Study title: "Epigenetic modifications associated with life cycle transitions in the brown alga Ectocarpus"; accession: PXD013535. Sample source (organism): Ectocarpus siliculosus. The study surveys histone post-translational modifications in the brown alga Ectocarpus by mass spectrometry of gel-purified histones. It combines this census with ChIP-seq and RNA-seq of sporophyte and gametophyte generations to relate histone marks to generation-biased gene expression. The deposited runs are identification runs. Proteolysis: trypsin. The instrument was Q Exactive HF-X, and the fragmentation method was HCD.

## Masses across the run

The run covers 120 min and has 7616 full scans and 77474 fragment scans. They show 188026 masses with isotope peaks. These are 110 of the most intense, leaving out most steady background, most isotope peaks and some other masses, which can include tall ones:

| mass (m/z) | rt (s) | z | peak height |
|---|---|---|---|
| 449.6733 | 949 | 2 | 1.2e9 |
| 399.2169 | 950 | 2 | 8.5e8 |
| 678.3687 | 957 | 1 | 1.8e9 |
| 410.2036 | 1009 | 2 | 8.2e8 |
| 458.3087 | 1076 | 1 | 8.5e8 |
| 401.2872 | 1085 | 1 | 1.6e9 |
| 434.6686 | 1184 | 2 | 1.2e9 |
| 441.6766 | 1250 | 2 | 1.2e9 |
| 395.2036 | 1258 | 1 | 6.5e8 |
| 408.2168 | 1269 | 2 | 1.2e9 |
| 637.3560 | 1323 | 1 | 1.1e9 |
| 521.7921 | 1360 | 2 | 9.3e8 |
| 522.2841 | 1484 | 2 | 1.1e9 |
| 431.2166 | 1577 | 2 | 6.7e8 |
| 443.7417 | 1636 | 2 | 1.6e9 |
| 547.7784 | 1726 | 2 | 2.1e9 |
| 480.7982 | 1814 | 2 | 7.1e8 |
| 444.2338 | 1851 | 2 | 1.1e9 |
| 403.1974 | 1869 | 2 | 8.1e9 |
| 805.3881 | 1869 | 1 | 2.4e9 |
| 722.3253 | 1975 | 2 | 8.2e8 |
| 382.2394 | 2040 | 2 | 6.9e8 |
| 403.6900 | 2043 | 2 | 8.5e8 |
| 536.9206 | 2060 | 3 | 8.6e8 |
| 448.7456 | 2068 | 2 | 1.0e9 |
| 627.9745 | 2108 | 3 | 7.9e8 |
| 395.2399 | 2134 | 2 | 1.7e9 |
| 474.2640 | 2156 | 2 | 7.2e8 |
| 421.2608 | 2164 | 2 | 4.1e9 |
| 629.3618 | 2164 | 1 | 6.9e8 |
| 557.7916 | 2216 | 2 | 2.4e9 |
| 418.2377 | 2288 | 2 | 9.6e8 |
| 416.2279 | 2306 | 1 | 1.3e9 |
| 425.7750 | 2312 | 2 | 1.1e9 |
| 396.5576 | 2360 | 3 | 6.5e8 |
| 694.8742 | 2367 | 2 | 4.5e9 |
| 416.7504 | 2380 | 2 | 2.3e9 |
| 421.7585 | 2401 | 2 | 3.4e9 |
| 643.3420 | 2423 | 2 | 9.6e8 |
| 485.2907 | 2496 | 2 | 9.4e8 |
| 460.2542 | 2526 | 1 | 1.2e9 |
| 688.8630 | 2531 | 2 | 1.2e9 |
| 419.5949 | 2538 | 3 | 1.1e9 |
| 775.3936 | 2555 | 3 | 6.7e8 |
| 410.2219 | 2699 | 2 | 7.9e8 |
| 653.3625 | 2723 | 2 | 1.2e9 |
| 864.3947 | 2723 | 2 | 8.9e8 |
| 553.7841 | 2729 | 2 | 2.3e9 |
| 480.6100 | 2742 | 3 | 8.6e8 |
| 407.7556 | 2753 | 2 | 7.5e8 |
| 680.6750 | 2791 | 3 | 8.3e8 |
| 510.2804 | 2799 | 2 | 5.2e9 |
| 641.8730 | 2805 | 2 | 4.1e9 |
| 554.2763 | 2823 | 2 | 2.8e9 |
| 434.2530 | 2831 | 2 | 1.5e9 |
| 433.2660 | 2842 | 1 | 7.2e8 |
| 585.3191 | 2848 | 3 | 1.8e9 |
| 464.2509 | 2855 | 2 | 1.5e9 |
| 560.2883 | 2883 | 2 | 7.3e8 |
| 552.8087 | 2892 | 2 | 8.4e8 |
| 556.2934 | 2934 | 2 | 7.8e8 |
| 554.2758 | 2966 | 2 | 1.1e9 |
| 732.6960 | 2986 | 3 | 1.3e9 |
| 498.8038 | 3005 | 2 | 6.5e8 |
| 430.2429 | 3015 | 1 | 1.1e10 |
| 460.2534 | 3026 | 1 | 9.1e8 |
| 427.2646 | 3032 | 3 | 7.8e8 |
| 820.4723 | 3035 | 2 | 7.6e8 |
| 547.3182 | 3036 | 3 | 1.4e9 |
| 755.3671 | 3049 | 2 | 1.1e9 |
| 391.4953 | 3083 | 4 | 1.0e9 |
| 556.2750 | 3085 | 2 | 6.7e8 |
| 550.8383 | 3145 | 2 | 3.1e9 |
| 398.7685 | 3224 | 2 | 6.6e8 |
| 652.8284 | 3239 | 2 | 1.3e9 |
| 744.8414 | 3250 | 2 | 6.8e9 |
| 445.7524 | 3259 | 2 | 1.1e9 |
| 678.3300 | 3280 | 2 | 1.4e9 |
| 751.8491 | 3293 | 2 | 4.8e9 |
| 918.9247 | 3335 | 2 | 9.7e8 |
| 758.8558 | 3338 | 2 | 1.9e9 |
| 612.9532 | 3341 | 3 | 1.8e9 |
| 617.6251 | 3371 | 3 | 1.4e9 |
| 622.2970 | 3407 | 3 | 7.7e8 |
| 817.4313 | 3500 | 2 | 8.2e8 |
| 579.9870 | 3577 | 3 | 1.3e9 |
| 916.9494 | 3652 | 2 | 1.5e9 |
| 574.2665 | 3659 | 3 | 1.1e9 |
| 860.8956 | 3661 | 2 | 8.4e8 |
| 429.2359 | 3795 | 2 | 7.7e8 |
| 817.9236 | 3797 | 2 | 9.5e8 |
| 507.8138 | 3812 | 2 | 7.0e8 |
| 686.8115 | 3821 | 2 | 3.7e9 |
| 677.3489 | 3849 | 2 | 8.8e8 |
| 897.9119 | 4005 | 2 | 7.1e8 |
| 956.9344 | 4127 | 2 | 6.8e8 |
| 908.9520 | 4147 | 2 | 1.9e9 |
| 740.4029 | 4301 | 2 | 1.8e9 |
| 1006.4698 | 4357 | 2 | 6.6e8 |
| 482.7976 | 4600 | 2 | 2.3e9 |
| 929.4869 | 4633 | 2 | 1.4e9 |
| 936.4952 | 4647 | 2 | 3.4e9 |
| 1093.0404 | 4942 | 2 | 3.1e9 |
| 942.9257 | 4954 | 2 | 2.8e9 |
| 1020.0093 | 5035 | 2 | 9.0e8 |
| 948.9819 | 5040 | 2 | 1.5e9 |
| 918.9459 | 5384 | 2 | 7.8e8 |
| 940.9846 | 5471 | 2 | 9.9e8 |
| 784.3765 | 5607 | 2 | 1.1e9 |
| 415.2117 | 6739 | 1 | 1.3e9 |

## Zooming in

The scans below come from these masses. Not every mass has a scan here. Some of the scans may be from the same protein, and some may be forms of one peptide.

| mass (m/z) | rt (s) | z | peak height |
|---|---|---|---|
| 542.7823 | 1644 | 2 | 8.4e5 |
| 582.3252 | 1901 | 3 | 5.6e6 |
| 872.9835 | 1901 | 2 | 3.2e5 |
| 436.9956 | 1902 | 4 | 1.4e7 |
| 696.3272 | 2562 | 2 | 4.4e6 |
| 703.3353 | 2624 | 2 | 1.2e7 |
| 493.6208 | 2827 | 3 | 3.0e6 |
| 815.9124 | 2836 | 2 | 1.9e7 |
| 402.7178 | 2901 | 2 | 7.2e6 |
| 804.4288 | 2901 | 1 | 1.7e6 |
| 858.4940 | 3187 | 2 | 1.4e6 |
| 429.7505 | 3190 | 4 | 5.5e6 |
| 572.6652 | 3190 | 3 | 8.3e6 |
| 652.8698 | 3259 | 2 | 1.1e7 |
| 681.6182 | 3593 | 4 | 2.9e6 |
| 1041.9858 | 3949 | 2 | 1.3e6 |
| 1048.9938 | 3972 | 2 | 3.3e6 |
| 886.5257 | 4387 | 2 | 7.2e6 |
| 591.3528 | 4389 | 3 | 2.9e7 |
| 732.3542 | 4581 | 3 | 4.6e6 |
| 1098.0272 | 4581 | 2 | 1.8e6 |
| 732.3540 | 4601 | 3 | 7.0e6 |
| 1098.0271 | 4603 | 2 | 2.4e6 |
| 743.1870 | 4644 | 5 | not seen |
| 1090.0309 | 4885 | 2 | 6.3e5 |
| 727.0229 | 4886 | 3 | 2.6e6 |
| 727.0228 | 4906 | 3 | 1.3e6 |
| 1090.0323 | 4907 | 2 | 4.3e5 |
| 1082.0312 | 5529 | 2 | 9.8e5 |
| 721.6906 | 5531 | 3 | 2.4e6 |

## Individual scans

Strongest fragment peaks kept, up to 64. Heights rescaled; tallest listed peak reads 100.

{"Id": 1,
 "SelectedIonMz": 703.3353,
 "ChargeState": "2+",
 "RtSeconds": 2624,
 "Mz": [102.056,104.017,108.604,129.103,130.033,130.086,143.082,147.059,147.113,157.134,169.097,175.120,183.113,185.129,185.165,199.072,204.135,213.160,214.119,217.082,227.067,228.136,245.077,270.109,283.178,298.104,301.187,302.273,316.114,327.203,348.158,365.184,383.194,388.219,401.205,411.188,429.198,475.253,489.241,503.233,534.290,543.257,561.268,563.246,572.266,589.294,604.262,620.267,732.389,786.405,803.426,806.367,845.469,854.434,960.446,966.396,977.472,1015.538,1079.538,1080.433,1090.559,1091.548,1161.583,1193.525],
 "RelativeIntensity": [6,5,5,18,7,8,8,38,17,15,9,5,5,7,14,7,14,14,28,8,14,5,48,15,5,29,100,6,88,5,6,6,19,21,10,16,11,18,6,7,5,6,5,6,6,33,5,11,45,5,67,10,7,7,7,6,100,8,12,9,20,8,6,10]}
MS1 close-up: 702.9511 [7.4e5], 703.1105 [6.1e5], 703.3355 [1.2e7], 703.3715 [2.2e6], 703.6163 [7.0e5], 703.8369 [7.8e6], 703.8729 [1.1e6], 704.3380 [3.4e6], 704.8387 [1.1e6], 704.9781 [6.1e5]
Assigned peaks: 102.056 a1, 129.103 y1-H2O, 130.086 y1-NH3, 147.113 y1, 157.134 internal AL-CO, 185.129 internal AL, 204.135 y2, 217.082 a2, 227.067 b2-H2O, 228.136 internal LN, 245.077 b2, 283.178 y3-H2O, 298.104 b3-H2O, 301.187 y3, 316.114 b3, 388.219 y4, 401.205 a4, 411.188 b4-H2O, 429.198 b4, 475.253 y5, 489.241 y9^2, 572.266 y6-NH3, 589.294 y6, 786.405 y8-NH3, 803.426 y8, 960.446 y9-NH3, 977.472 y9, 1090.559 y10
Best match: EDALC(pam)TLNSSPGK
Certainty: 90%
Next best: none

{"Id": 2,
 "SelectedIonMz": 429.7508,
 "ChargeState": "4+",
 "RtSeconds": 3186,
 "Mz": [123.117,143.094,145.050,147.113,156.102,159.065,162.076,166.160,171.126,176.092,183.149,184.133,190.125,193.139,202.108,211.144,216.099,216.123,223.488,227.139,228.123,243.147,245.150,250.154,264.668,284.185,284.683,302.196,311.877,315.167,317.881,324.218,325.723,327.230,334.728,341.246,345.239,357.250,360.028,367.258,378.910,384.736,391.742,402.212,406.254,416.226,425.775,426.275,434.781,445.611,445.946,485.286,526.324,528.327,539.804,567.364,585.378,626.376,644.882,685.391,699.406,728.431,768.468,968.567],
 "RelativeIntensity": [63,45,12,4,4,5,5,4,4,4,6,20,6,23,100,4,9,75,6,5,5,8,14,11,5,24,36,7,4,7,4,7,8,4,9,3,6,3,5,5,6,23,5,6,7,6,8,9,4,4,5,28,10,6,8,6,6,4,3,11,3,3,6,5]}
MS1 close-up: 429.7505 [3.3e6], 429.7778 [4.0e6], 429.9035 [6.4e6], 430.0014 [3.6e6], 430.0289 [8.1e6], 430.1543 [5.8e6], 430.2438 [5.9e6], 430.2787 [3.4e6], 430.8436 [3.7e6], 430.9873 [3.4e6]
Assigned peaks: 147.113 y1, 216.099 b2, 315.167 b3, 357.250 y3, 539.804 y9^2
Best match: TNVIPIIEDARHPLK
Certainty: 90%
Next best: none

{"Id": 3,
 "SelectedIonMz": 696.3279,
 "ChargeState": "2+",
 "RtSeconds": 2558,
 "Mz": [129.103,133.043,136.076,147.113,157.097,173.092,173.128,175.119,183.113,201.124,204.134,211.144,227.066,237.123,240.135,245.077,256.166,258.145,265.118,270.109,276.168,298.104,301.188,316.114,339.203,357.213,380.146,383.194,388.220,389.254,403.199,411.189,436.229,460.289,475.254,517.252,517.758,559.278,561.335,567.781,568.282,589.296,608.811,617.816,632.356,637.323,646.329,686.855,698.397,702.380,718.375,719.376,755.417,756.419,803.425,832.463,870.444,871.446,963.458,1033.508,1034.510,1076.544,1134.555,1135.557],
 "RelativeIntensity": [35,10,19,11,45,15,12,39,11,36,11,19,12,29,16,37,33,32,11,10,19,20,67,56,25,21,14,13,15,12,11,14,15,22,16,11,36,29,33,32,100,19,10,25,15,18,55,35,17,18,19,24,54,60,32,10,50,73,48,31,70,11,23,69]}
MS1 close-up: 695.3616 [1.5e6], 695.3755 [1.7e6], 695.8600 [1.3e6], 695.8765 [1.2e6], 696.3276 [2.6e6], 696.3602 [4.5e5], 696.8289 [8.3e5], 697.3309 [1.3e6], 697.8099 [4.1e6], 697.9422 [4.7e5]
Relative to scan 1, the neutral mass is about 14.01 Da lighter. The peaks in common include that scan's b3, y1, y2, y3, y4, y5, y6 and y8. Shifted by that mass: that scan's y9 to 963.458, y10 to 1076.544.
Assigned peaks: 129.103 y1-H2O, 133.043 Imm-C(cam), 147.113 y1, 204.134 y2, 227.066 b2-H2O, 245.077 b2, 298.104 b3-H2O, 301.188 y3, 316.114 b3, 388.220 y4, 411.189 b4-H2O, 475.254 y5, 589.296 y6, 702.380 y7, 803.425 y8, 963.458 y9, 1076.544 y10
Best match: EDALC(cam)TLNSSPGK
Certainty: 99%
Next best: none

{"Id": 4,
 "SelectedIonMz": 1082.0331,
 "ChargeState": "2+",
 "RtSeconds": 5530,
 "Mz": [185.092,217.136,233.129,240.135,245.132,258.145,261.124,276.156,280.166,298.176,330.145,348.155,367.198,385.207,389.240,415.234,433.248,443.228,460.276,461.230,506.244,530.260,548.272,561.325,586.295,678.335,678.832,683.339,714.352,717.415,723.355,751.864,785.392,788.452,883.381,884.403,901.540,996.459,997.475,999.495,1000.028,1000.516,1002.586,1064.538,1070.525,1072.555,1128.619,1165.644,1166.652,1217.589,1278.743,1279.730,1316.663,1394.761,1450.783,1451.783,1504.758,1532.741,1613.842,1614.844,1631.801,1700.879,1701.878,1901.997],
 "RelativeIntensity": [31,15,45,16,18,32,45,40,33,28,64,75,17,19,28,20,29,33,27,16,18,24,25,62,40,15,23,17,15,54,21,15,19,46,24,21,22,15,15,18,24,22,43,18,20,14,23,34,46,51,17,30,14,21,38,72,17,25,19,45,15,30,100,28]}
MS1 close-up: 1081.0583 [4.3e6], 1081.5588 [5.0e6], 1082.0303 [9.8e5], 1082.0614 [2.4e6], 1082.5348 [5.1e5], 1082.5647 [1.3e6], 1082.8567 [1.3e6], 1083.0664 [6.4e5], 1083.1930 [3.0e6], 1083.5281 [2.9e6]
Assigned peaks: 217.136 a2, 245.132 b2, 586.295 y5, 714.352 y6, 785.392 y7, 999.495 y9, 1070.525 y10, 1217.589 y11, 1316.663 y12, 1532.741 y14, 1631.801 y15
Best match: MLVGMVDTVFADVAQPDQAR
Certainty: 90%
Next best: none
Likely co-fragmented peptide: YPSISYGDLYTLAGVTAIEK, 2+, precursor 1081.06. Ions: 261.124 b2, 276.156 y2, 348.155 b3, 389.240 y3, 460.276 y4, 548.272 b5, 561.325 y5, 717.415 y7, 788.452 y8, 883.381 b8, 901.540 y9, 1002.586 y10, 1165.644 y11, 1450.783 y14, 1613.842 y15, 1700.879 y16

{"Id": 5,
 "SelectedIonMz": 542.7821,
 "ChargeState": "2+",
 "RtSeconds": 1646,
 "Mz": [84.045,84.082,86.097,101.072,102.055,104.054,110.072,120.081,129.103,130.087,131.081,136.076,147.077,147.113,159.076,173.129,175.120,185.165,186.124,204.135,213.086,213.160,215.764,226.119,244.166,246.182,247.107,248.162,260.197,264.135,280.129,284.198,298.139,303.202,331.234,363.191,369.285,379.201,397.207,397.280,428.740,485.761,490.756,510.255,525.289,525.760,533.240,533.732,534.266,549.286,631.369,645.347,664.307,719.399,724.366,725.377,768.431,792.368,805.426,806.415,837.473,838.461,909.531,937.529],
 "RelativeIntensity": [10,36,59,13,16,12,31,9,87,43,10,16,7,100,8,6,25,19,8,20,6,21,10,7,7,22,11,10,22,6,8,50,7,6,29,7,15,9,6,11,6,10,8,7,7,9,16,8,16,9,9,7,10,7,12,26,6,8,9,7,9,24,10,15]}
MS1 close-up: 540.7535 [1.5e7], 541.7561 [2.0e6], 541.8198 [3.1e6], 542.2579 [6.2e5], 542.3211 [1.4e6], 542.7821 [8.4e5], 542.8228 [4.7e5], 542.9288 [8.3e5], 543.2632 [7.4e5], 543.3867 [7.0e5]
Assigned peaks: 84.082 Imm-K-NH3, 86.097 Imm-L/I, 110.072 Imm-H, 129.103 y1-H2O, 130.087 y1-NH3, 147.113 y1, 260.197 y2, 428.740 y7^2, 485.761 y9^2, 534.266 precursor-NH3^2, 838.461 y7-H2O
Best match: NGGHC(cam)VISIK
Certainty: 99%
Next best: none

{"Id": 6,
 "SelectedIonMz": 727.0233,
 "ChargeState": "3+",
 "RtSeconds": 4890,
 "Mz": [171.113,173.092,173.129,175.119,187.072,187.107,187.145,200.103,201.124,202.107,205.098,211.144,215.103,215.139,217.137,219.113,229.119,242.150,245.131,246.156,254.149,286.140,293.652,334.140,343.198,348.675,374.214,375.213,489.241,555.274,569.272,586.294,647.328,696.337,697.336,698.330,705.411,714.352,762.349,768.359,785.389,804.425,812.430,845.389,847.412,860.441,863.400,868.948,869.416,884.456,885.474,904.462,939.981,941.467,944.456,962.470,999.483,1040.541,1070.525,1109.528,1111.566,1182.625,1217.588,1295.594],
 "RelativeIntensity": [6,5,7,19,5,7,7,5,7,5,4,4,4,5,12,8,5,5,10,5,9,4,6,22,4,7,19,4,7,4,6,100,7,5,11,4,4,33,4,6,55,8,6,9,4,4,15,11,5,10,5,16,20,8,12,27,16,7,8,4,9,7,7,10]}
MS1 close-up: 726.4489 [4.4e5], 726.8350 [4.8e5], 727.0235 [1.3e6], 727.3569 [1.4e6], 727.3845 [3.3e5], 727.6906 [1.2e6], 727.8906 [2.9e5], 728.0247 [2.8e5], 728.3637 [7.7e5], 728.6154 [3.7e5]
Against scan 4, the neutral mass is about 16.00 Da heavier. Recurring here: that scan's b2, y5, y6, y7, y9, y10 and y11.
Assigned peaks: 171.113 internal VA, 173.129 internal TV-CO, 175.119 y1, 187.072 internal AD, 187.107 internal VD-CO, 200.103 internal AQ, 201.124 internal TV, 215.103 internal VD, 217.137 a2, 219.113 internal FA, 245.131 b2, 246.156 y2, 286.140 internal ADV, 293.652 y5^2, 334.140 internal FAD, 348.675 y6-H2O^2, 374.214 y3, 489.241 y4, 569.272 y5-NH3, 586.294 y5, 647.328 b6, 696.337 y6-H2O, 714.352 y6, 762.349 b7, 768.359 y7-NH3, 785.389 y7, 845.389 b8-H2O, 863.400 b8, 884.456 y8, 944.456 b9-H2O, 962.470 b9, 999.483 y9, 1070.525 y10, 1109.528 b10, 1217.588 y11, 1295.594 b12
Best match: MLVGM(ox)VDTVFADVAQPDQAR
Certainty: 90%
Next best: M(ox)LVGMVDTVFADVAQPDQAR (5%)

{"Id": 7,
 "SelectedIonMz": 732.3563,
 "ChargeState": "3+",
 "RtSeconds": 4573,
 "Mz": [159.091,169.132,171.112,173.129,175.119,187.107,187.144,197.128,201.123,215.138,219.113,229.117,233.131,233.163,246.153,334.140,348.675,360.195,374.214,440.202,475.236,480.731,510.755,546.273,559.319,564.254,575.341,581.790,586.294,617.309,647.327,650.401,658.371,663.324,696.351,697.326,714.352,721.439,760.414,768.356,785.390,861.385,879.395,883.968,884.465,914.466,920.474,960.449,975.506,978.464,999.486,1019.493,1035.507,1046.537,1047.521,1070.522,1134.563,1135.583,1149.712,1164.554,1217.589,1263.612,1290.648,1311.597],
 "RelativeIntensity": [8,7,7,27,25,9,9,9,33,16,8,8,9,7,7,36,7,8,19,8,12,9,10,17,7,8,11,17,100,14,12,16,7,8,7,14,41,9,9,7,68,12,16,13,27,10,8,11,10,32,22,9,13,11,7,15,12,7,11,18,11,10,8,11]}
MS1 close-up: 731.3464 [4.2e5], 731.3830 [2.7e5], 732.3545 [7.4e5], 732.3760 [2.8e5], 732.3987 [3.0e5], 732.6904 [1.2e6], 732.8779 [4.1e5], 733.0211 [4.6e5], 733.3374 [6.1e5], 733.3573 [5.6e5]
Relative to scan 6, this peptide measures about 16.00 Da heavier. Shared peaks include that scan's y3, y5, y6, y7, y8, y9, y10 and y11. Shifted by that mass: scan 6's b6 to 663.324, b8 to 879.395, b9 to 978.464, b12 to 1311.597.
Assigned peaks: 171.112 internal VA, 173.129 internal TV-CO, 175.119 y1, 197.128 b2-CH4SO, 201.123 internal TV, 219.113 internal FA, 233.131 a2, 246.153 y2, 334.140 internal FAD, 348.675 y6-H2O^2, 360.195 b3, 374.214 y3, 564.254 b5, 586.294 y5, 663.324 b6, 697.326 y6-NH3, 714.352 y6, 768.356 y7-NH3, 785.390 y7, 861.385 b8-H2O, 879.395 b8, 884.465 y8, 914.466 b9-CH4SO, 960.449 b9-H2O, 978.464 b9, 999.486 y9, 1070.522 y10, 1217.589 y11, 1311.597 b12
Best match: M(ox)LVGM(ox)VDTVFADVAQPDQAR
Certainty: 99%
Next best: none

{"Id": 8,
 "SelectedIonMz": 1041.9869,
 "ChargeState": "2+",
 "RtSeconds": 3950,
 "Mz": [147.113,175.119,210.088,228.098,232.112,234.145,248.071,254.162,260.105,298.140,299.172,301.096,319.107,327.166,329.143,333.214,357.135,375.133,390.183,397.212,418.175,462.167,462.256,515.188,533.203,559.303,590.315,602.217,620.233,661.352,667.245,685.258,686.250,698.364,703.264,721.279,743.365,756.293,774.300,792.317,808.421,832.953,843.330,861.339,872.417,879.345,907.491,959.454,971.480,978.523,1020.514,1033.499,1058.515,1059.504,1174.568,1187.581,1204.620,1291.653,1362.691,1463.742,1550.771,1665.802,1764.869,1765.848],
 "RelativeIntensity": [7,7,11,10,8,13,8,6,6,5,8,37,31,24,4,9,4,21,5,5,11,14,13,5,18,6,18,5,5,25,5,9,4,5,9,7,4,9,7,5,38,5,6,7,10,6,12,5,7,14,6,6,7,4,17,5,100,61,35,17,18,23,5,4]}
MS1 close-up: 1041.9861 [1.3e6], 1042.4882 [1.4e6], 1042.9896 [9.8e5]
Assigned peaks: 147.113 y1, 232.112 internal C(cam)V-CO, 234.145 y2, 248.071 internal SC(cam), 260.105 internal C(cam)V, 298.140 internal PEA, 301.096 b3-H2O, 319.107 b3, 329.143 internal AQE, 333.214 y3, 375.133 internal C(cam)VD, 390.183 a4, 418.175 b4, 462.167 internal SC(cam)VD, 462.256 y4, 515.188 b5-H2O, 533.203 b5, 590.315 y5, 620.233 b6, 661.352 y6, 721.279 b7, 792.317 b8, 808.421 y7, 861.339 b9-H2O, 879.345 b9, 907.491 y8, 978.523 y9, 1204.620 y11, 1291.653 y12, 1362.691 y13, 1463.742 y14, 1550.771 y15, 1665.802 y16, 1764.869 y17
Best match: ASC(cam)VDSTASPEAVFAQEVSK
Certainty: 99%
Next best: none

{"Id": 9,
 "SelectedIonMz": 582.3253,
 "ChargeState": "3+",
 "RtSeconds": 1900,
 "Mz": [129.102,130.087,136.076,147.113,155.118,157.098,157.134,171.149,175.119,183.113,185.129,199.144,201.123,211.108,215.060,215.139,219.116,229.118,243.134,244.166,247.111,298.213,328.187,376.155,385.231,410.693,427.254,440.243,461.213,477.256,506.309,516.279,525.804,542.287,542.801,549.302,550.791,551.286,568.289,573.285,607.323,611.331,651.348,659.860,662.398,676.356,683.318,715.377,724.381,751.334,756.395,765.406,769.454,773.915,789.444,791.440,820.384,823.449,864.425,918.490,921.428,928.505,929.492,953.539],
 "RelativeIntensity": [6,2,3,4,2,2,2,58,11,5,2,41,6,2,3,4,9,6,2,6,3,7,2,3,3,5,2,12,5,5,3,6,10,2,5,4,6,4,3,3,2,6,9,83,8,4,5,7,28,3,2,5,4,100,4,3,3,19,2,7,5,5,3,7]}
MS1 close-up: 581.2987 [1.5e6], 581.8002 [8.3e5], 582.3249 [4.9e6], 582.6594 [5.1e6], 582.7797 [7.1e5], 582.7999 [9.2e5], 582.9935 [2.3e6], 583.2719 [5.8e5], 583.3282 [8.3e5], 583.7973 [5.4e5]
Assigned peaks: 129.102 internal GV-CO, 157.098 internal GV, 157.134 internal IA-CO, 171.149 a2, 175.119 y1, 185.129 internal IA, 199.144 b2, 201.123 internal VE-CO, 211.108 internal VE-H2O, 229.118 internal VE, 298.213 b3, 328.187 internal VVE, 427.254 b4, 506.309 y4, 516.279 y13^3, 542.287 b9^2, 542.801 y9^2, 549.302 y14^3, 611.331 y10^2, 651.348 y11-NH3^2, 659.860 y11^2, 662.398 y6, 715.377 y12-H2O^2, 724.381 y12^2, 765.406 y13-NH3^2, 773.915 y13^2, 791.440 y7, 823.449 y14^2, 928.505 y8
Best match: VVVEPHRHEGVFIAR
Certainty: 99%
Next best: none

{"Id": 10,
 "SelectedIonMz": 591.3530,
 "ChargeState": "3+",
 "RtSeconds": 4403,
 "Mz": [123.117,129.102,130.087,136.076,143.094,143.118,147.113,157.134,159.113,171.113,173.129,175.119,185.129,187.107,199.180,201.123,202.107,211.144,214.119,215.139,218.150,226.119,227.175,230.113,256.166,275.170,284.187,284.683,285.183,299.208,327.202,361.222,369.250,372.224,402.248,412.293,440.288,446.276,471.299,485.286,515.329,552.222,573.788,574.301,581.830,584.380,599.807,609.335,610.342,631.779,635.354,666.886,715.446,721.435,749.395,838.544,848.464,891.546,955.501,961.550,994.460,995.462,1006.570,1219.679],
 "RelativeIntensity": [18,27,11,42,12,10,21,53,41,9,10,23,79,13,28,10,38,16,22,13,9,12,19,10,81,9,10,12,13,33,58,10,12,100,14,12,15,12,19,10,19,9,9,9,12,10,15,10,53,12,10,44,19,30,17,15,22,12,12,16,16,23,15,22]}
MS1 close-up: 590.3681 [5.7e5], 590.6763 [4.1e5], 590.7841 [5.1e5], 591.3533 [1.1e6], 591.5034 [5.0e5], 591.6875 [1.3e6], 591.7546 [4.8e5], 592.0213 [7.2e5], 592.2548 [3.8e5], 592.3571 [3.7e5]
Assigned peaks: 129.102 y1-H2O, 130.087 y1-NH3, 143.118 internal LG-CO, 147.113 y1, 157.134 a2, 171.113 internal LG, 185.129 b2, 199.180 internal IL-CO, 201.123 y2-NH3, 214.119 internal AAA, 218.150 y2, 226.119 internal PGA, 227.175 internal IL, 256.166 b3, 275.170 y3, 299.208 a4, 327.202 b4, 361.222 y7^2, 369.250 internal AAIL, 372.224 y4, 412.293 a5, 440.288 b5, 446.276 y9^2, 471.299 y5, 581.830 y12^2, 584.380 y6, 610.342 y13^2, 666.886 y14^2, 721.435 y7, 891.546 y9, 1006.570 y10, 1219.679 y13
Best match: LAAAILGGVDGIHIVPGAK
Certainty: 99%
Next best: none

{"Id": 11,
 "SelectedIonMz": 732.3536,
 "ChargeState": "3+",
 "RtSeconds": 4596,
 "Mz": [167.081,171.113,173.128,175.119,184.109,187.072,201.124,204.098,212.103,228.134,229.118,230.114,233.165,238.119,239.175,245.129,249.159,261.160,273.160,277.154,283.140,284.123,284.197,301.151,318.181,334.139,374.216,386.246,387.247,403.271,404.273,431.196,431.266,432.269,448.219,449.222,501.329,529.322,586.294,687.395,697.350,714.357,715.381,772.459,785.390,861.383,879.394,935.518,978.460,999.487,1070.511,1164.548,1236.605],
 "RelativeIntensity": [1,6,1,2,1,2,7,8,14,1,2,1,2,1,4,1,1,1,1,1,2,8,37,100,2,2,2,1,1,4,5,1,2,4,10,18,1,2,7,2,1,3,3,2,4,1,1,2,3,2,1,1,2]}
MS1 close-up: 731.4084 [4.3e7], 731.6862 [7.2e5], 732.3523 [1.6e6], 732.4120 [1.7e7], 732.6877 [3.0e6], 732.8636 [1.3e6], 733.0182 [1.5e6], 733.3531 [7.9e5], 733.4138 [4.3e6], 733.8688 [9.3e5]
Same precursor as scan 7 and at about the same time. Shared peaks include scan 7's b9, y1, y3, y5, y6, y7, y9 and y10.
Assigned peaks: 175.119 y1, 245.129 y4^2, 374.216 y3, 586.294 y5, 714.357 y6, 785.390 y7, 861.383 b8-H2O, 879.394 b8, 978.460 b9, 999.487 y9, 1070.511 y10
Best match: M(ox)LVGM(ox)VDTVFADVAQPDQAR
Certainty: 90%
Next best: none

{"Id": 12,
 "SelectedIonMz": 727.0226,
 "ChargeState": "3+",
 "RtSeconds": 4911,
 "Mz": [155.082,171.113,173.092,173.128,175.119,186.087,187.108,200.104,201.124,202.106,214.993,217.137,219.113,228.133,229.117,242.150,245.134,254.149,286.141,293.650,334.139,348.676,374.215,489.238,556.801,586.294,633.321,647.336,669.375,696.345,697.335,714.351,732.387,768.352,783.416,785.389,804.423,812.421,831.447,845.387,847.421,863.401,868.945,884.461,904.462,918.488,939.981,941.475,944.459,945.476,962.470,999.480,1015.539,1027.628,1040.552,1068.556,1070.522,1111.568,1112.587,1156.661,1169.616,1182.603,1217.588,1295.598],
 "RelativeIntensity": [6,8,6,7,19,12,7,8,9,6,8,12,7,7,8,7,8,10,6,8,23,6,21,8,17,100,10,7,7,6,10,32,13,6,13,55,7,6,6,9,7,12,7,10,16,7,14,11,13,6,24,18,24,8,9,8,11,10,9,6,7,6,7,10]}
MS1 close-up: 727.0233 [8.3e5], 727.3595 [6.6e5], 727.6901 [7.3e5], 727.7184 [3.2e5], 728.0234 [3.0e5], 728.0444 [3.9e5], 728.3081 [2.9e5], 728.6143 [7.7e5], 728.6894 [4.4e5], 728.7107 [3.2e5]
The same precursor as scan 6 and at about the same time. Recurring here: that scan's y5, y5^2, y6, y7, y8, y9, y10 and y11.
Assigned peaks: 171.113 internal VA, 173.128 internal TV-CO, 175.119 y1, 200.104 internal AQ, 201.124 internal TV, 217.137 a2, 219.113 internal FA, 245.134 b2, 286.141 internal ADV, 293.650 y5^2, 334.139 internal FAD, 348.676 y6-H2O^2, 374.215 y3, 489.238 y4, 586.294 y5, 696.345 y6-H2O, 697.335 y6-NH3, 714.351 y6, 768.352 y7-NH3, 785.389 y7, 845.387 b8-H2O, 863.401 b8, 884.461 y8, 944.459 b9-H2O, 962.470 b9, 999.480 y9, 1070.522 y10, 1217.588 y11, 1295.598 b12
Best match: MLVGM(ox)VDTVFADVAQPDQAR
Certainty: 90%
Next best: M(ox)LVGMVDTVFADVAQPDQAR (10%)

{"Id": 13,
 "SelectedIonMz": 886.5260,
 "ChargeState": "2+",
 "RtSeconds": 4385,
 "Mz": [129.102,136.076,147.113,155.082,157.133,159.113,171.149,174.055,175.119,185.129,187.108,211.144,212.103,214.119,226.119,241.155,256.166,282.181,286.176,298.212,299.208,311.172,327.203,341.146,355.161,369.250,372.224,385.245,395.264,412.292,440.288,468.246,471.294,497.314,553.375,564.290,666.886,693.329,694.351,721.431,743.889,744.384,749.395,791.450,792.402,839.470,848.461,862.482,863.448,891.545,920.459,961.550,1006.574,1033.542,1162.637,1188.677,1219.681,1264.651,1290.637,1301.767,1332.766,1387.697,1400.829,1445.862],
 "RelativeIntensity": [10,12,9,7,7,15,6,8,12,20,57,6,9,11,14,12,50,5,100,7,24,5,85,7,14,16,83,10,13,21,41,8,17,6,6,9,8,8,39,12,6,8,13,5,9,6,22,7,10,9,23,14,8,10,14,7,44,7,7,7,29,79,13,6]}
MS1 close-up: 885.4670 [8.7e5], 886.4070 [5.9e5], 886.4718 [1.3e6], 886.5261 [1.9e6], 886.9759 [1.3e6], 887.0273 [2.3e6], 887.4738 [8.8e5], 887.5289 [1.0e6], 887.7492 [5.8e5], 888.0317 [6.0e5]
Same neutral mass as scan 10, in a different charge state and at about the same time. Recurring here: that scan's y1, y4, y5, y7, y9, y10, y13 and y14^2.
Assigned peaks: 129.102 y1-H2O, 147.113 y1, 155.082 internal PG, 157.133 a2, 185.129 b2, 214.119 internal AAA, 226.119 internal PGA, 256.166 b3, 298.212 internal AIL, 299.208 a4, 327.203 b4, 369.250 internal AAIL, 372.224 y4, 412.292 a5, 440.288 b5, 471.294 y5, 553.375 b6, 666.886 y14^2, 721.431 y7, 891.545 y9, 1006.574 y10, 1188.677 b13, 1219.681 y13, 1301.767 b14, 1332.766 y14, 1400.829 b15, 1445.862 y15
Best match: LAAAILGGVDGIHIVPGAK
Certainty: 99%
Next best: none

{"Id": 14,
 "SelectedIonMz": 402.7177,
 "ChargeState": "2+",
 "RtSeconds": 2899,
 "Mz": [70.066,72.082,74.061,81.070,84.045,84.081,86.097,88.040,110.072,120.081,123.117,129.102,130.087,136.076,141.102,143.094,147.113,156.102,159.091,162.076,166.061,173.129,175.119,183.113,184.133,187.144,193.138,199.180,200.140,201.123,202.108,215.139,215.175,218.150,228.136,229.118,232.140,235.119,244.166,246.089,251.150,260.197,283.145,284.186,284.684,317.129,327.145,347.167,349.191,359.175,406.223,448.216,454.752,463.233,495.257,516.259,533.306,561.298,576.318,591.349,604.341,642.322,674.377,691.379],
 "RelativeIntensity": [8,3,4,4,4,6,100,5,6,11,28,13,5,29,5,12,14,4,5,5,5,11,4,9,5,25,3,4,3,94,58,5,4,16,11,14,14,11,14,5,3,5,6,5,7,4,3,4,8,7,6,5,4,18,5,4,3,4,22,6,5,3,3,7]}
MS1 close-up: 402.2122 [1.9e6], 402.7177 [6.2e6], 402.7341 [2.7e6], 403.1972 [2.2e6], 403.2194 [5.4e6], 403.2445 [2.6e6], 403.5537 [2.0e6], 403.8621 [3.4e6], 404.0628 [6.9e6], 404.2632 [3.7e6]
Assigned peaks: 84.081 Imm-K-NH3, 86.097 Imm-L/I, 88.040 a1, 129.102 y1-H2O, 130.087 y1-NH3, 147.113 y1, 200.140 y2-H2O, 201.123 a2, 218.150 y2, 228.136 internal IN, 229.118 b2, 246.089 internal NM, 317.129 internal NMA, 349.191 y3, 359.175 internal INM, 463.233 y4, 576.318 y5
Best match: DLINMAK
Certainty: 85%
Next best: none

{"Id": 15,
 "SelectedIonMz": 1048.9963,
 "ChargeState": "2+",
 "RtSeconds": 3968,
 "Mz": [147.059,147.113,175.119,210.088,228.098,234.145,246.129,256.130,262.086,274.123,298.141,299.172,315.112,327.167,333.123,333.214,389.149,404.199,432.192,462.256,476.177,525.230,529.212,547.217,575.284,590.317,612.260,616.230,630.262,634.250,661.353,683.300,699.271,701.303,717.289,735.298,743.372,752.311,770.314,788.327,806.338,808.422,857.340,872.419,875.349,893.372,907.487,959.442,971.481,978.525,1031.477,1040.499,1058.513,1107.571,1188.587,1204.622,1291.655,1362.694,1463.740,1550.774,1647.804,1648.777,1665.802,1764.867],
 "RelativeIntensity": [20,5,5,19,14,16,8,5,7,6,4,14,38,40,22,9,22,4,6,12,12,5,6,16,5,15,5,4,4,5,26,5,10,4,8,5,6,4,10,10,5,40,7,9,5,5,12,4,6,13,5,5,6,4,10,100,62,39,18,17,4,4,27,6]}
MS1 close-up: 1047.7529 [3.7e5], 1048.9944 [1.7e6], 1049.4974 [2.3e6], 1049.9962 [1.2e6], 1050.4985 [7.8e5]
Compared with scan 8, the neutral mass is about 14.02 Da heavier. The peaks in common include scan 8's y9, y11, y12, y13, y14, y15, y16 and y17. Moved by the same mass: scan 8's b3 to 333.123, b4 to 432.192, b5 to 547.217, b6 to 634.250, b7 to 735.298.
Assigned peaks: 147.113 y1, 234.145 y2, 246.129 internal C(pam)V-CO, 256.130 internal ASP, 262.086 internal SC(pam), 274.123 internal C(pam)V, 298.141 internal PEA, 315.112 b3-H2O, 333.123 b3, 333.214 y3, 389.149 internal C(pam)VD, 404.199 a4, 432.192 b4, 462.256 y4, 529.212 b5-H2O, 547.217 b5, 590.317 y5, 634.250 b6, 661.353 y6, 717.289 b7-H2O, 735.298 b7, 788.327 b8-H2O, 806.338 b8, 808.422 y7, 875.349 b9-H2O, 893.372 b9, 907.487 y8, 978.525 y9, 1107.571 y10, 1204.622 y11, 1291.655 y12, 1362.694 y13, 1463.740 y14, 1550.774 y15, 1648.777 y16-NH3, 1665.802 y16, 1764.867 y17
Best match: ASC(pam)VDSTASPEAVFAQEVSK
Certainty: 70%
Next best: none

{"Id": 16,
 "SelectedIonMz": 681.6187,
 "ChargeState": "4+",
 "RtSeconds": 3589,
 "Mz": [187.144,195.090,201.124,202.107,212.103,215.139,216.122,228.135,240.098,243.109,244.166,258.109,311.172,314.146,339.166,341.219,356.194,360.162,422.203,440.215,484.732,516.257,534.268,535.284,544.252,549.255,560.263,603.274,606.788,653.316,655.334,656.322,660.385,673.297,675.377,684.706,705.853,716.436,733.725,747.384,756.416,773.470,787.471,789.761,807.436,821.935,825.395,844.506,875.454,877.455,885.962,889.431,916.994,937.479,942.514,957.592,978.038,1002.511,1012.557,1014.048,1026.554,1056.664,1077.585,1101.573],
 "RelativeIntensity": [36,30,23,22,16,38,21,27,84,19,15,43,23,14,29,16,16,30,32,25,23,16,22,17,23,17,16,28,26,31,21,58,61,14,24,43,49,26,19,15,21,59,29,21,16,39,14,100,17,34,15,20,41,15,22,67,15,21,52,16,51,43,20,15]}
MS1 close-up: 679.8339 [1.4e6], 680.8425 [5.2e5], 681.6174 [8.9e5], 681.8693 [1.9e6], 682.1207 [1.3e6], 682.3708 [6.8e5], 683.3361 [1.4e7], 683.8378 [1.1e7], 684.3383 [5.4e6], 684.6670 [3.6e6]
Assigned peaks: 240.098 b2-H2O, 244.166 y2, 258.109 b2, 339.166 b3-H2O, 341.219 y3, 440.215 b4-H2O, 660.385 y5, 675.377 y17^3, 773.470 y6, 789.761 y20^3, 825.395 b14-H2O^2, 844.506 y7, 957.592 y8, 1012.557 y17^2, 1056.664 y9
Best match: EQVTLEPYERDHAVVIALYRPPK
Certainty: 90%
Next best: none

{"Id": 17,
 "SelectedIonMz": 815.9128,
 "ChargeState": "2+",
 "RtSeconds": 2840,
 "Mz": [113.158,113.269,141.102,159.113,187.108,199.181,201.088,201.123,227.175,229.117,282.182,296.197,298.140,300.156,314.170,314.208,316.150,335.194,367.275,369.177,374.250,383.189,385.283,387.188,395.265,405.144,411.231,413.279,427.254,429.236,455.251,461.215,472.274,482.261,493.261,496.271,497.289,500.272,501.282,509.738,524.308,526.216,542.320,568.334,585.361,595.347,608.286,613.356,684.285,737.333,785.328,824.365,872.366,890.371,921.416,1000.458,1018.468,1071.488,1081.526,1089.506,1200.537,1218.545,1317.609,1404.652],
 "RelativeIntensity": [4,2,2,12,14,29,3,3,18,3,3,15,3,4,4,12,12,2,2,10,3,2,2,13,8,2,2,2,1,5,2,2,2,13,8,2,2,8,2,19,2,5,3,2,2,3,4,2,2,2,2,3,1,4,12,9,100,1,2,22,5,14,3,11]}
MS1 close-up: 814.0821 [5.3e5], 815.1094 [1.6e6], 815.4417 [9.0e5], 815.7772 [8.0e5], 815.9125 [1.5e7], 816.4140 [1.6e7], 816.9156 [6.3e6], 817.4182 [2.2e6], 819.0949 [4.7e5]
Assigned peaks: 159.113 internal SV-CO, 187.108 internal SV, 199.181 a2, 201.088 internal EA, 201.123 internal IS, 227.175 b2, 229.117 internal VE, 296.197 b3-H2O, 298.140 internal EAP, 300.156 internal VEA, 314.208 b3, 316.150 internal SVE, 335.194 y3, 385.283 a4, 387.188 internal SVEA, 395.265 b4-H2O, 413.279 b4, 429.236 internal ISVE, 461.215 y9^2, 493.261 y5, 509.738 y10^2, 524.308 b5-H2O, 526.216 internal PPSED, 542.320 b5, 585.361 a6, 595.347 b6-H2O, 608.286 y6, 613.356 b6, 737.333 y7, 824.365 y8, 921.416 y9, 1000.458 y10-H2O, 1018.468 y10, 1071.488 y11-H2O, 1089.506 y11, 1200.537 y12-H2O, 1218.545 y12, 1317.609 y13, 1404.652 y14
Best match: LISVEAPPSEDGTTSK
Certainty: 99%
Next best: none

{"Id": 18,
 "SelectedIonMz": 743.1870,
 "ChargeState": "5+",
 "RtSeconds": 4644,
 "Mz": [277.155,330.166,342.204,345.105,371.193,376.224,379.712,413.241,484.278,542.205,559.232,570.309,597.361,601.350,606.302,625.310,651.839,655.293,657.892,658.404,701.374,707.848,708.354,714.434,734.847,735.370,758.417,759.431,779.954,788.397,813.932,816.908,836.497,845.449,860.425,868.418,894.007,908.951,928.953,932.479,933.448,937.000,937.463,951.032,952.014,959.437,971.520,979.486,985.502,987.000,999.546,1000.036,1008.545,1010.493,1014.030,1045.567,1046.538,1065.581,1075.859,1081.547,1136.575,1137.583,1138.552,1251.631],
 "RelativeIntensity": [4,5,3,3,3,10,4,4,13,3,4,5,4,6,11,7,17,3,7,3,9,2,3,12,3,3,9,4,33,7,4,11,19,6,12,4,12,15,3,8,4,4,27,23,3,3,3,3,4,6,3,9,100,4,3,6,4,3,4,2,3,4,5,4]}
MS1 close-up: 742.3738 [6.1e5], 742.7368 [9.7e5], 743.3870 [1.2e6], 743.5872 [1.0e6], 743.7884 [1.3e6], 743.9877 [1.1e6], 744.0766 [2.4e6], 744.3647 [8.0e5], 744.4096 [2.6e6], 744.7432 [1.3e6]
Assigned peaks: 376.224 b3, 570.309 y10^2, 606.302 y16^3, 625.310 y17^3, 651.839 y11^2, 701.374 y12^2, 788.397 y13^2, 813.932 b17^2, 816.908 y14^2, 860.425 y15^2, 908.951 y16^2, 928.953 y17-NH3^2, 932.479 y26^3, 937.463 y17^2, 987.000 y18^2, 1136.575 y21^2
Best match: VLYLGAAAGTTVSHVADIVGPSGC(pam)VYAVEFAHRPGR
Certainty: 40%
Next best: none

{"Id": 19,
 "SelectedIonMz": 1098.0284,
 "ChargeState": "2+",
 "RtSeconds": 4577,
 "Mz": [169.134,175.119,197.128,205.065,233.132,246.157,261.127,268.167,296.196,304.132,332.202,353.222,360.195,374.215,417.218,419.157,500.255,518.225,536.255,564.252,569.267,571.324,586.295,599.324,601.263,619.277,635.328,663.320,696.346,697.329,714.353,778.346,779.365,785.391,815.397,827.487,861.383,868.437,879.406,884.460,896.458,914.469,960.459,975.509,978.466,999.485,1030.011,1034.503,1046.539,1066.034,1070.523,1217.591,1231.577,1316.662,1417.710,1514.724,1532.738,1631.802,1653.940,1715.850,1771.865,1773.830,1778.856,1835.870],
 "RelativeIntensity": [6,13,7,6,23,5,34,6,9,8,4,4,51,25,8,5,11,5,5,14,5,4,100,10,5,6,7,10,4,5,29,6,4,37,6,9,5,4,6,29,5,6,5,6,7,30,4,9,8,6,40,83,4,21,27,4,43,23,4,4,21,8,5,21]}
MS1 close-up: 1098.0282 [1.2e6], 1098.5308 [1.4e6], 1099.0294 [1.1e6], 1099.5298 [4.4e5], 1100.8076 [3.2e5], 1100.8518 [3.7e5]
Same neutral mass as scan 11, at another charge and at about the same time. The peaks in common include that scan's b9, y1, y3, y5, y6, y7, y9 and y10.
Assigned peaks: 175.119 y1, 197.128 b2-CH4SO, 205.065 internal GM(ox), 233.132 a2, 246.157 y2, 261.127 b2, 296.196 b3-CH4SO, 304.132 internal VGM(ox), 332.202 a3, 353.222 b4-CH4SO, 360.195 b3, 374.215 y3, 417.218 b4, 419.157 internal GM(ox)VD, 500.255 b5-CH4SO, 536.255 a5, 564.252 b5, 569.267 y5-NH3, 586.295 y5, 599.324 b6-CH4SO, 635.328 a6, 663.320 b6, 696.346 y6-H2O, 697.329 y6-NH3, 714.353 y6, 778.346 b7, 785.391 y7, 815.397 b8-CH4SO, 861.383 b8-H2O, 884.460 y8, 914.469 b9-CH4SO, 960.459 b9-H2O, 978.466 b9, 999.485 y9, 1066.034 precursor-CH4SO^2, 1070.523 y10, 1217.591 y11, 1316.662 y12, 1417.710 y13, 1514.724 y14-H2O, 1532.738 y14, 1631.802 y15, 1771.865 y17-CH4SO, 1835.870 y17
Best match: M(ox)LVGM(ox)VDTVFADVAQPDQAR
Certainty: 99%
Next best: none

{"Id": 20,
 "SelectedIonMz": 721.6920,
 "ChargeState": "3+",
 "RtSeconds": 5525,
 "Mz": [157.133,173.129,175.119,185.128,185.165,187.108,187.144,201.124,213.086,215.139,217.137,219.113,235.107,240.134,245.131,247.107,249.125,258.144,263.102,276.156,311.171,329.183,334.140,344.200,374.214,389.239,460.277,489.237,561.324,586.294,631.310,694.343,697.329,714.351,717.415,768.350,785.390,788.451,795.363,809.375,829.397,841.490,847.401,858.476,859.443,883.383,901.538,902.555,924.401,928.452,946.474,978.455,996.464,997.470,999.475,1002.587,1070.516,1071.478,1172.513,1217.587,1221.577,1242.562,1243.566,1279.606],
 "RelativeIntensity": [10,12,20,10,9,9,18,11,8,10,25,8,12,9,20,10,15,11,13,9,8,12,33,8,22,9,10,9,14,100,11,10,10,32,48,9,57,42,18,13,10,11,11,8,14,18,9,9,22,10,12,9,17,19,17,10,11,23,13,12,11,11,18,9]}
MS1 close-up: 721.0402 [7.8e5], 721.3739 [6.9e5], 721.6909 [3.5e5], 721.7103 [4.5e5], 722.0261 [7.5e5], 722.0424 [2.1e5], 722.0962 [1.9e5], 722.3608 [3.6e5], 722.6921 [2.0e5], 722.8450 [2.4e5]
The same neutral mass as scan 4, at another charge and at about the same time. The peaks in common include scan 4's b2, y5, y6, y7, y9, y10 and y11.
Assigned peaks: 175.119 y1, 217.137 a2, 245.131 b2, 334.140 internal FAD, 344.200 b3, 374.214 y3, 489.237 y4, 586.294 y5, 697.329 y6-NH3, 714.351 y6, 785.390 y7, 829.397 b8-H2O, 847.401 b8, 928.452 b9-H2O, 946.474 b9, 999.475 y9, 1070.516 y10, 1217.587 y11, 1279.606 b12
Best match: MLVGMVDTVFADVAQPDQAR
Certainty: 99%
Next best: none
Likely co-fragmented peptide: YPSISYGDLYTLAGVTAIEK, 3+, precursor 721.04. Ions: 276.156 y2, 389.239 y3, 460.277 y4, 561.324 y5, 717.415 y7, 768.350 b7, 788.451 y8, 883.383 b8, 901.538 y9, 996.464 b9, 1002.587 y10

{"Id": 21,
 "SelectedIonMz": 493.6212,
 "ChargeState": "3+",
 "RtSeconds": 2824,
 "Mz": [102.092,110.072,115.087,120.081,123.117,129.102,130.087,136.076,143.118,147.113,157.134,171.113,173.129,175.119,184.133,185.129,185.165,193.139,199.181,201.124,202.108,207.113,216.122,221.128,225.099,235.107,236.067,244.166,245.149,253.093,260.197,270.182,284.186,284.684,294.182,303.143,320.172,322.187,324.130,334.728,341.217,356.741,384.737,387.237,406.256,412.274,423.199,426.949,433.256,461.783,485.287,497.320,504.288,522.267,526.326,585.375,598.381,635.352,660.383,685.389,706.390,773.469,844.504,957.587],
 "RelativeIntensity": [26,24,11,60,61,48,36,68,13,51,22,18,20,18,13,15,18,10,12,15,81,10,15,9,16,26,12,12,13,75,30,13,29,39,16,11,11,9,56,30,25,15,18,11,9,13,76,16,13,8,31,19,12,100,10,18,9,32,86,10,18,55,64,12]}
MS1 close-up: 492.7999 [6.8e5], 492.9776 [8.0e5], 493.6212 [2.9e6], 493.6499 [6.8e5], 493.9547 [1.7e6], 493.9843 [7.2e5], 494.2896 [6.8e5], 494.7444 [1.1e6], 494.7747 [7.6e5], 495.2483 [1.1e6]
Against scan 16, the neutral mass is about 1244.60 Da lighter. Recurring here: that scan's y2, y3, y5, y6, y7 and y8.
Assigned peaks: 110.072 Imm-H, 129.102 y1-H2O, 130.087 y1-NH3, 136.076 Imm-Y, 147.113 y1, 157.134 internal IA-CO, 171.113 y3^2, 185.129 internal IA, 225.099 a2, 244.166 y2, 253.093 b2, 270.182 internal AVV, 320.172 internal YR, 324.130 b3, 341.217 y3, 387.237 y6^2, 423.199 b4, 433.256 internal LYR, 497.320 y4, 522.267 b5, 635.352 b6, 660.383 y5, 706.390 b7, 773.469 y6, 844.504 y7, 957.587 y8
Best match: DHAVVIALYRPPK
Certainty: 99%
Next best: none

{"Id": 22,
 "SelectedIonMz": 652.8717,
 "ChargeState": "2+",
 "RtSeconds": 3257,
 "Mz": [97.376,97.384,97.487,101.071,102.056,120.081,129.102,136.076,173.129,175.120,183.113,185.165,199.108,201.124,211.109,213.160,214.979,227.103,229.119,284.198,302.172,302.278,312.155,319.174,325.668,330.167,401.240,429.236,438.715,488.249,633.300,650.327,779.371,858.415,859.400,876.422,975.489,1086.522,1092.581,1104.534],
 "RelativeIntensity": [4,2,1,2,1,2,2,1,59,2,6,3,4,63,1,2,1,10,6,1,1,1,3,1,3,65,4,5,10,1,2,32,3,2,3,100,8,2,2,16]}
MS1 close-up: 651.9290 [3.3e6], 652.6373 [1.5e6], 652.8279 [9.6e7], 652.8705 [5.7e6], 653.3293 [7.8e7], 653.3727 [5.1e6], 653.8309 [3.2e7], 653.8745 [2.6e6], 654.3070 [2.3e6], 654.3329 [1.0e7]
Assigned peaks: 120.081 Imm-F, 129.102 y1-H2O, 136.076 Imm-Y, 185.165 a2, 213.160 b2, 284.198 b3, 1092.581 y9
Best match: IVALNSHYFLK
Certainty: 60%
Next best: none
Likely co-fragmented peptide: TVEVPEPSFGSR, 2+, precursor 652.83. Ions: 175.120 y1, 201.124 b2, 319.174 y3, 330.167 b3, 429.236 b4, 650.327 y6, 779.371 y7, 876.422 y8, 975.489 y9, 1104.534 y10

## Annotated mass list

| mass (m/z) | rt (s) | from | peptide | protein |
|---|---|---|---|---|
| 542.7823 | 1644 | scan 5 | NGGHC(cam)VISIK | rRNA 2'-O-methyltransferase fibrillarin (D7G473) |
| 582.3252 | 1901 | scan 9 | VVVEPHRHEGVFIAR | rRNA 2'-O-methyltransferase fibrillarin (D7G473) |
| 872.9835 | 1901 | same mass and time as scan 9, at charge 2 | VVVEPHRHEGVFIAR | rRNA 2'-O-methyltransferase fibrillarin (D7G473) |
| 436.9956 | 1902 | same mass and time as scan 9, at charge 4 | VVVEPHRHEGVFIAR | rRNA 2'-O-methyltransferase fibrillarin (D7G473) |
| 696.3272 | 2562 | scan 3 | EDALC(cam)TLNSSPGK | rRNA 2'-O-methyltransferase fibrillarin (D7G473) |
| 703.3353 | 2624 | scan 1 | EDALC(pam)TLNSSPGK | rRNA 2'-O-methyltransferase fibrillarin (D7G473) |
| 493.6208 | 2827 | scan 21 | DHAVVIALYRPPK | rRNA 2'-O-methyltransferase fibrillarin (D7G473) |
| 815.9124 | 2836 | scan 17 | LISVEAPPSEDGTTSK | rRNA 2'-O-methyltransferase fibrillarin (D7G473) |
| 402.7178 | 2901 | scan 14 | DLINMAK | rRNA 2'-O-methyltransferase fibrillarin (D7G473) |
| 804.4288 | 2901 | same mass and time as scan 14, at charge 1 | DLINMAK | rRNA 2'-O-methyltransferase fibrillarin (D7G473) |
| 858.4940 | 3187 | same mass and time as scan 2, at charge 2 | TNVIPIIEDARHPLK | rRNA 2'-O-methyltransferase fibrillarin (D7G473) |
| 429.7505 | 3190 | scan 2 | TNVIPIIEDARHPLK | rRNA 2'-O-methyltransferase fibrillarin (D7G473) |
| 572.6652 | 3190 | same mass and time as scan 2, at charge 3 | TNVIPIIEDARHPLK | rRNA 2'-O-methyltransferase fibrillarin (D7G473) |
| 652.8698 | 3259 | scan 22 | IVALNSHYFLK (uncertain) | rRNA 2'-O-methyltransferase fibrillarin (D7G473), if the peptide is right |
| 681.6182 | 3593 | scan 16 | EQVTLEPYERDHAVVIALYRPPK | rRNA 2'-O-methyltransferase fibrillarin (D7G473) |
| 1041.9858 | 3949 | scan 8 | ASC(cam)VDSTASPEAVFAQEVSK | rRNA 2'-O-methyltransferase fibrillarin (D7G473) |
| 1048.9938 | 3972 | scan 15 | ASC(pam)VDSTASPEAVFAQEVSK (uncertain) | rRNA 2'-O-methyltransferase fibrillarin (D7G473), if the peptide is right |
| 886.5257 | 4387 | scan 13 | LAAAILGGVDGIHIVPGAK | rRNA 2'-O-methyltransferase fibrillarin (D7G473) |
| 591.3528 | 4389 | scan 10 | LAAAILGGVDGIHIVPGAK | rRNA 2'-O-methyltransferase fibrillarin (D7G473) |
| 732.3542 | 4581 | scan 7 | M(ox)LVGM(ox)VDTVFADVAQPDQAR | rRNA 2'-O-methyltransferase fibrillarin (D7G473) |
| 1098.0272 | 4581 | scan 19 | M(ox)LVGM(ox)VDTVFADVAQPDQAR | rRNA 2'-O-methyltransferase fibrillarin (D7G473) |
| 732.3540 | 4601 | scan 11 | M(ox)LVGM(ox)VDTVFADVAQPDQAR | rRNA 2'-O-methyltransferase fibrillarin (D7G473) |
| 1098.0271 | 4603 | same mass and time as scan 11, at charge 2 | M(ox)LVGM(ox)VDTVFADVAQPDQAR | rRNA 2'-O-methyltransferase fibrillarin (D7G473) |
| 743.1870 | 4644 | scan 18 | VLYLGAAAGTTVSHVADIVGPSGC(pam)VYAVEFAHRPGR (only a guess) | rRNA 2'-O-methyltransferase fibrillarin (D7G473), if the peptide is right |
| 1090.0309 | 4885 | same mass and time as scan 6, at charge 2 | MLVGM(ox)VDTVFADVAQPDQAR (site uncertain) | rRNA 2'-O-methyltransferase fibrillarin (D7G473) |
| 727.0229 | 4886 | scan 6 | MLVGM(ox)VDTVFADVAQPDQAR (site uncertain) | rRNA 2'-O-methyltransferase fibrillarin (D7G473) |
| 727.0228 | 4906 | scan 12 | MLVGM(ox)VDTVFADVAQPDQAR (site uncertain) | rRNA 2'-O-methyltransferase fibrillarin (D7G473) |
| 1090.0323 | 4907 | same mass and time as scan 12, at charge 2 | MLVGM(ox)VDTVFADVAQPDQAR (site uncertain) | rRNA 2'-O-methyltransferase fibrillarin (D7G473) |
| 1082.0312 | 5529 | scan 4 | MLVGMVDTVFADVAQPDQAR | rRNA 2'-O-methyltransferase fibrillarin (D7G473) |
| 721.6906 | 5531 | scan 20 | MLVGMVDTVFADVAQPDQAR | rRNA 2'-O-methyltransferase fibrillarin (D7G473) |

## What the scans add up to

- Scans 1, 2, 3, 4, 5, 6, 7, 8, 9, 10, 11, 12, 13, 14, 16, 17, 19, 20 and 21: 11 peptides of rRNA 2'-O-methyltransferase fibrillarin (Esi_0055_0035, D7G473). These scans cover residues 7-21, 24-36, 43-58, 71-89, 126-132, 135-149, 152-171, 183-212 and 222-244 of its 250 residues. Scans 15, 18 and 22 may belong here too.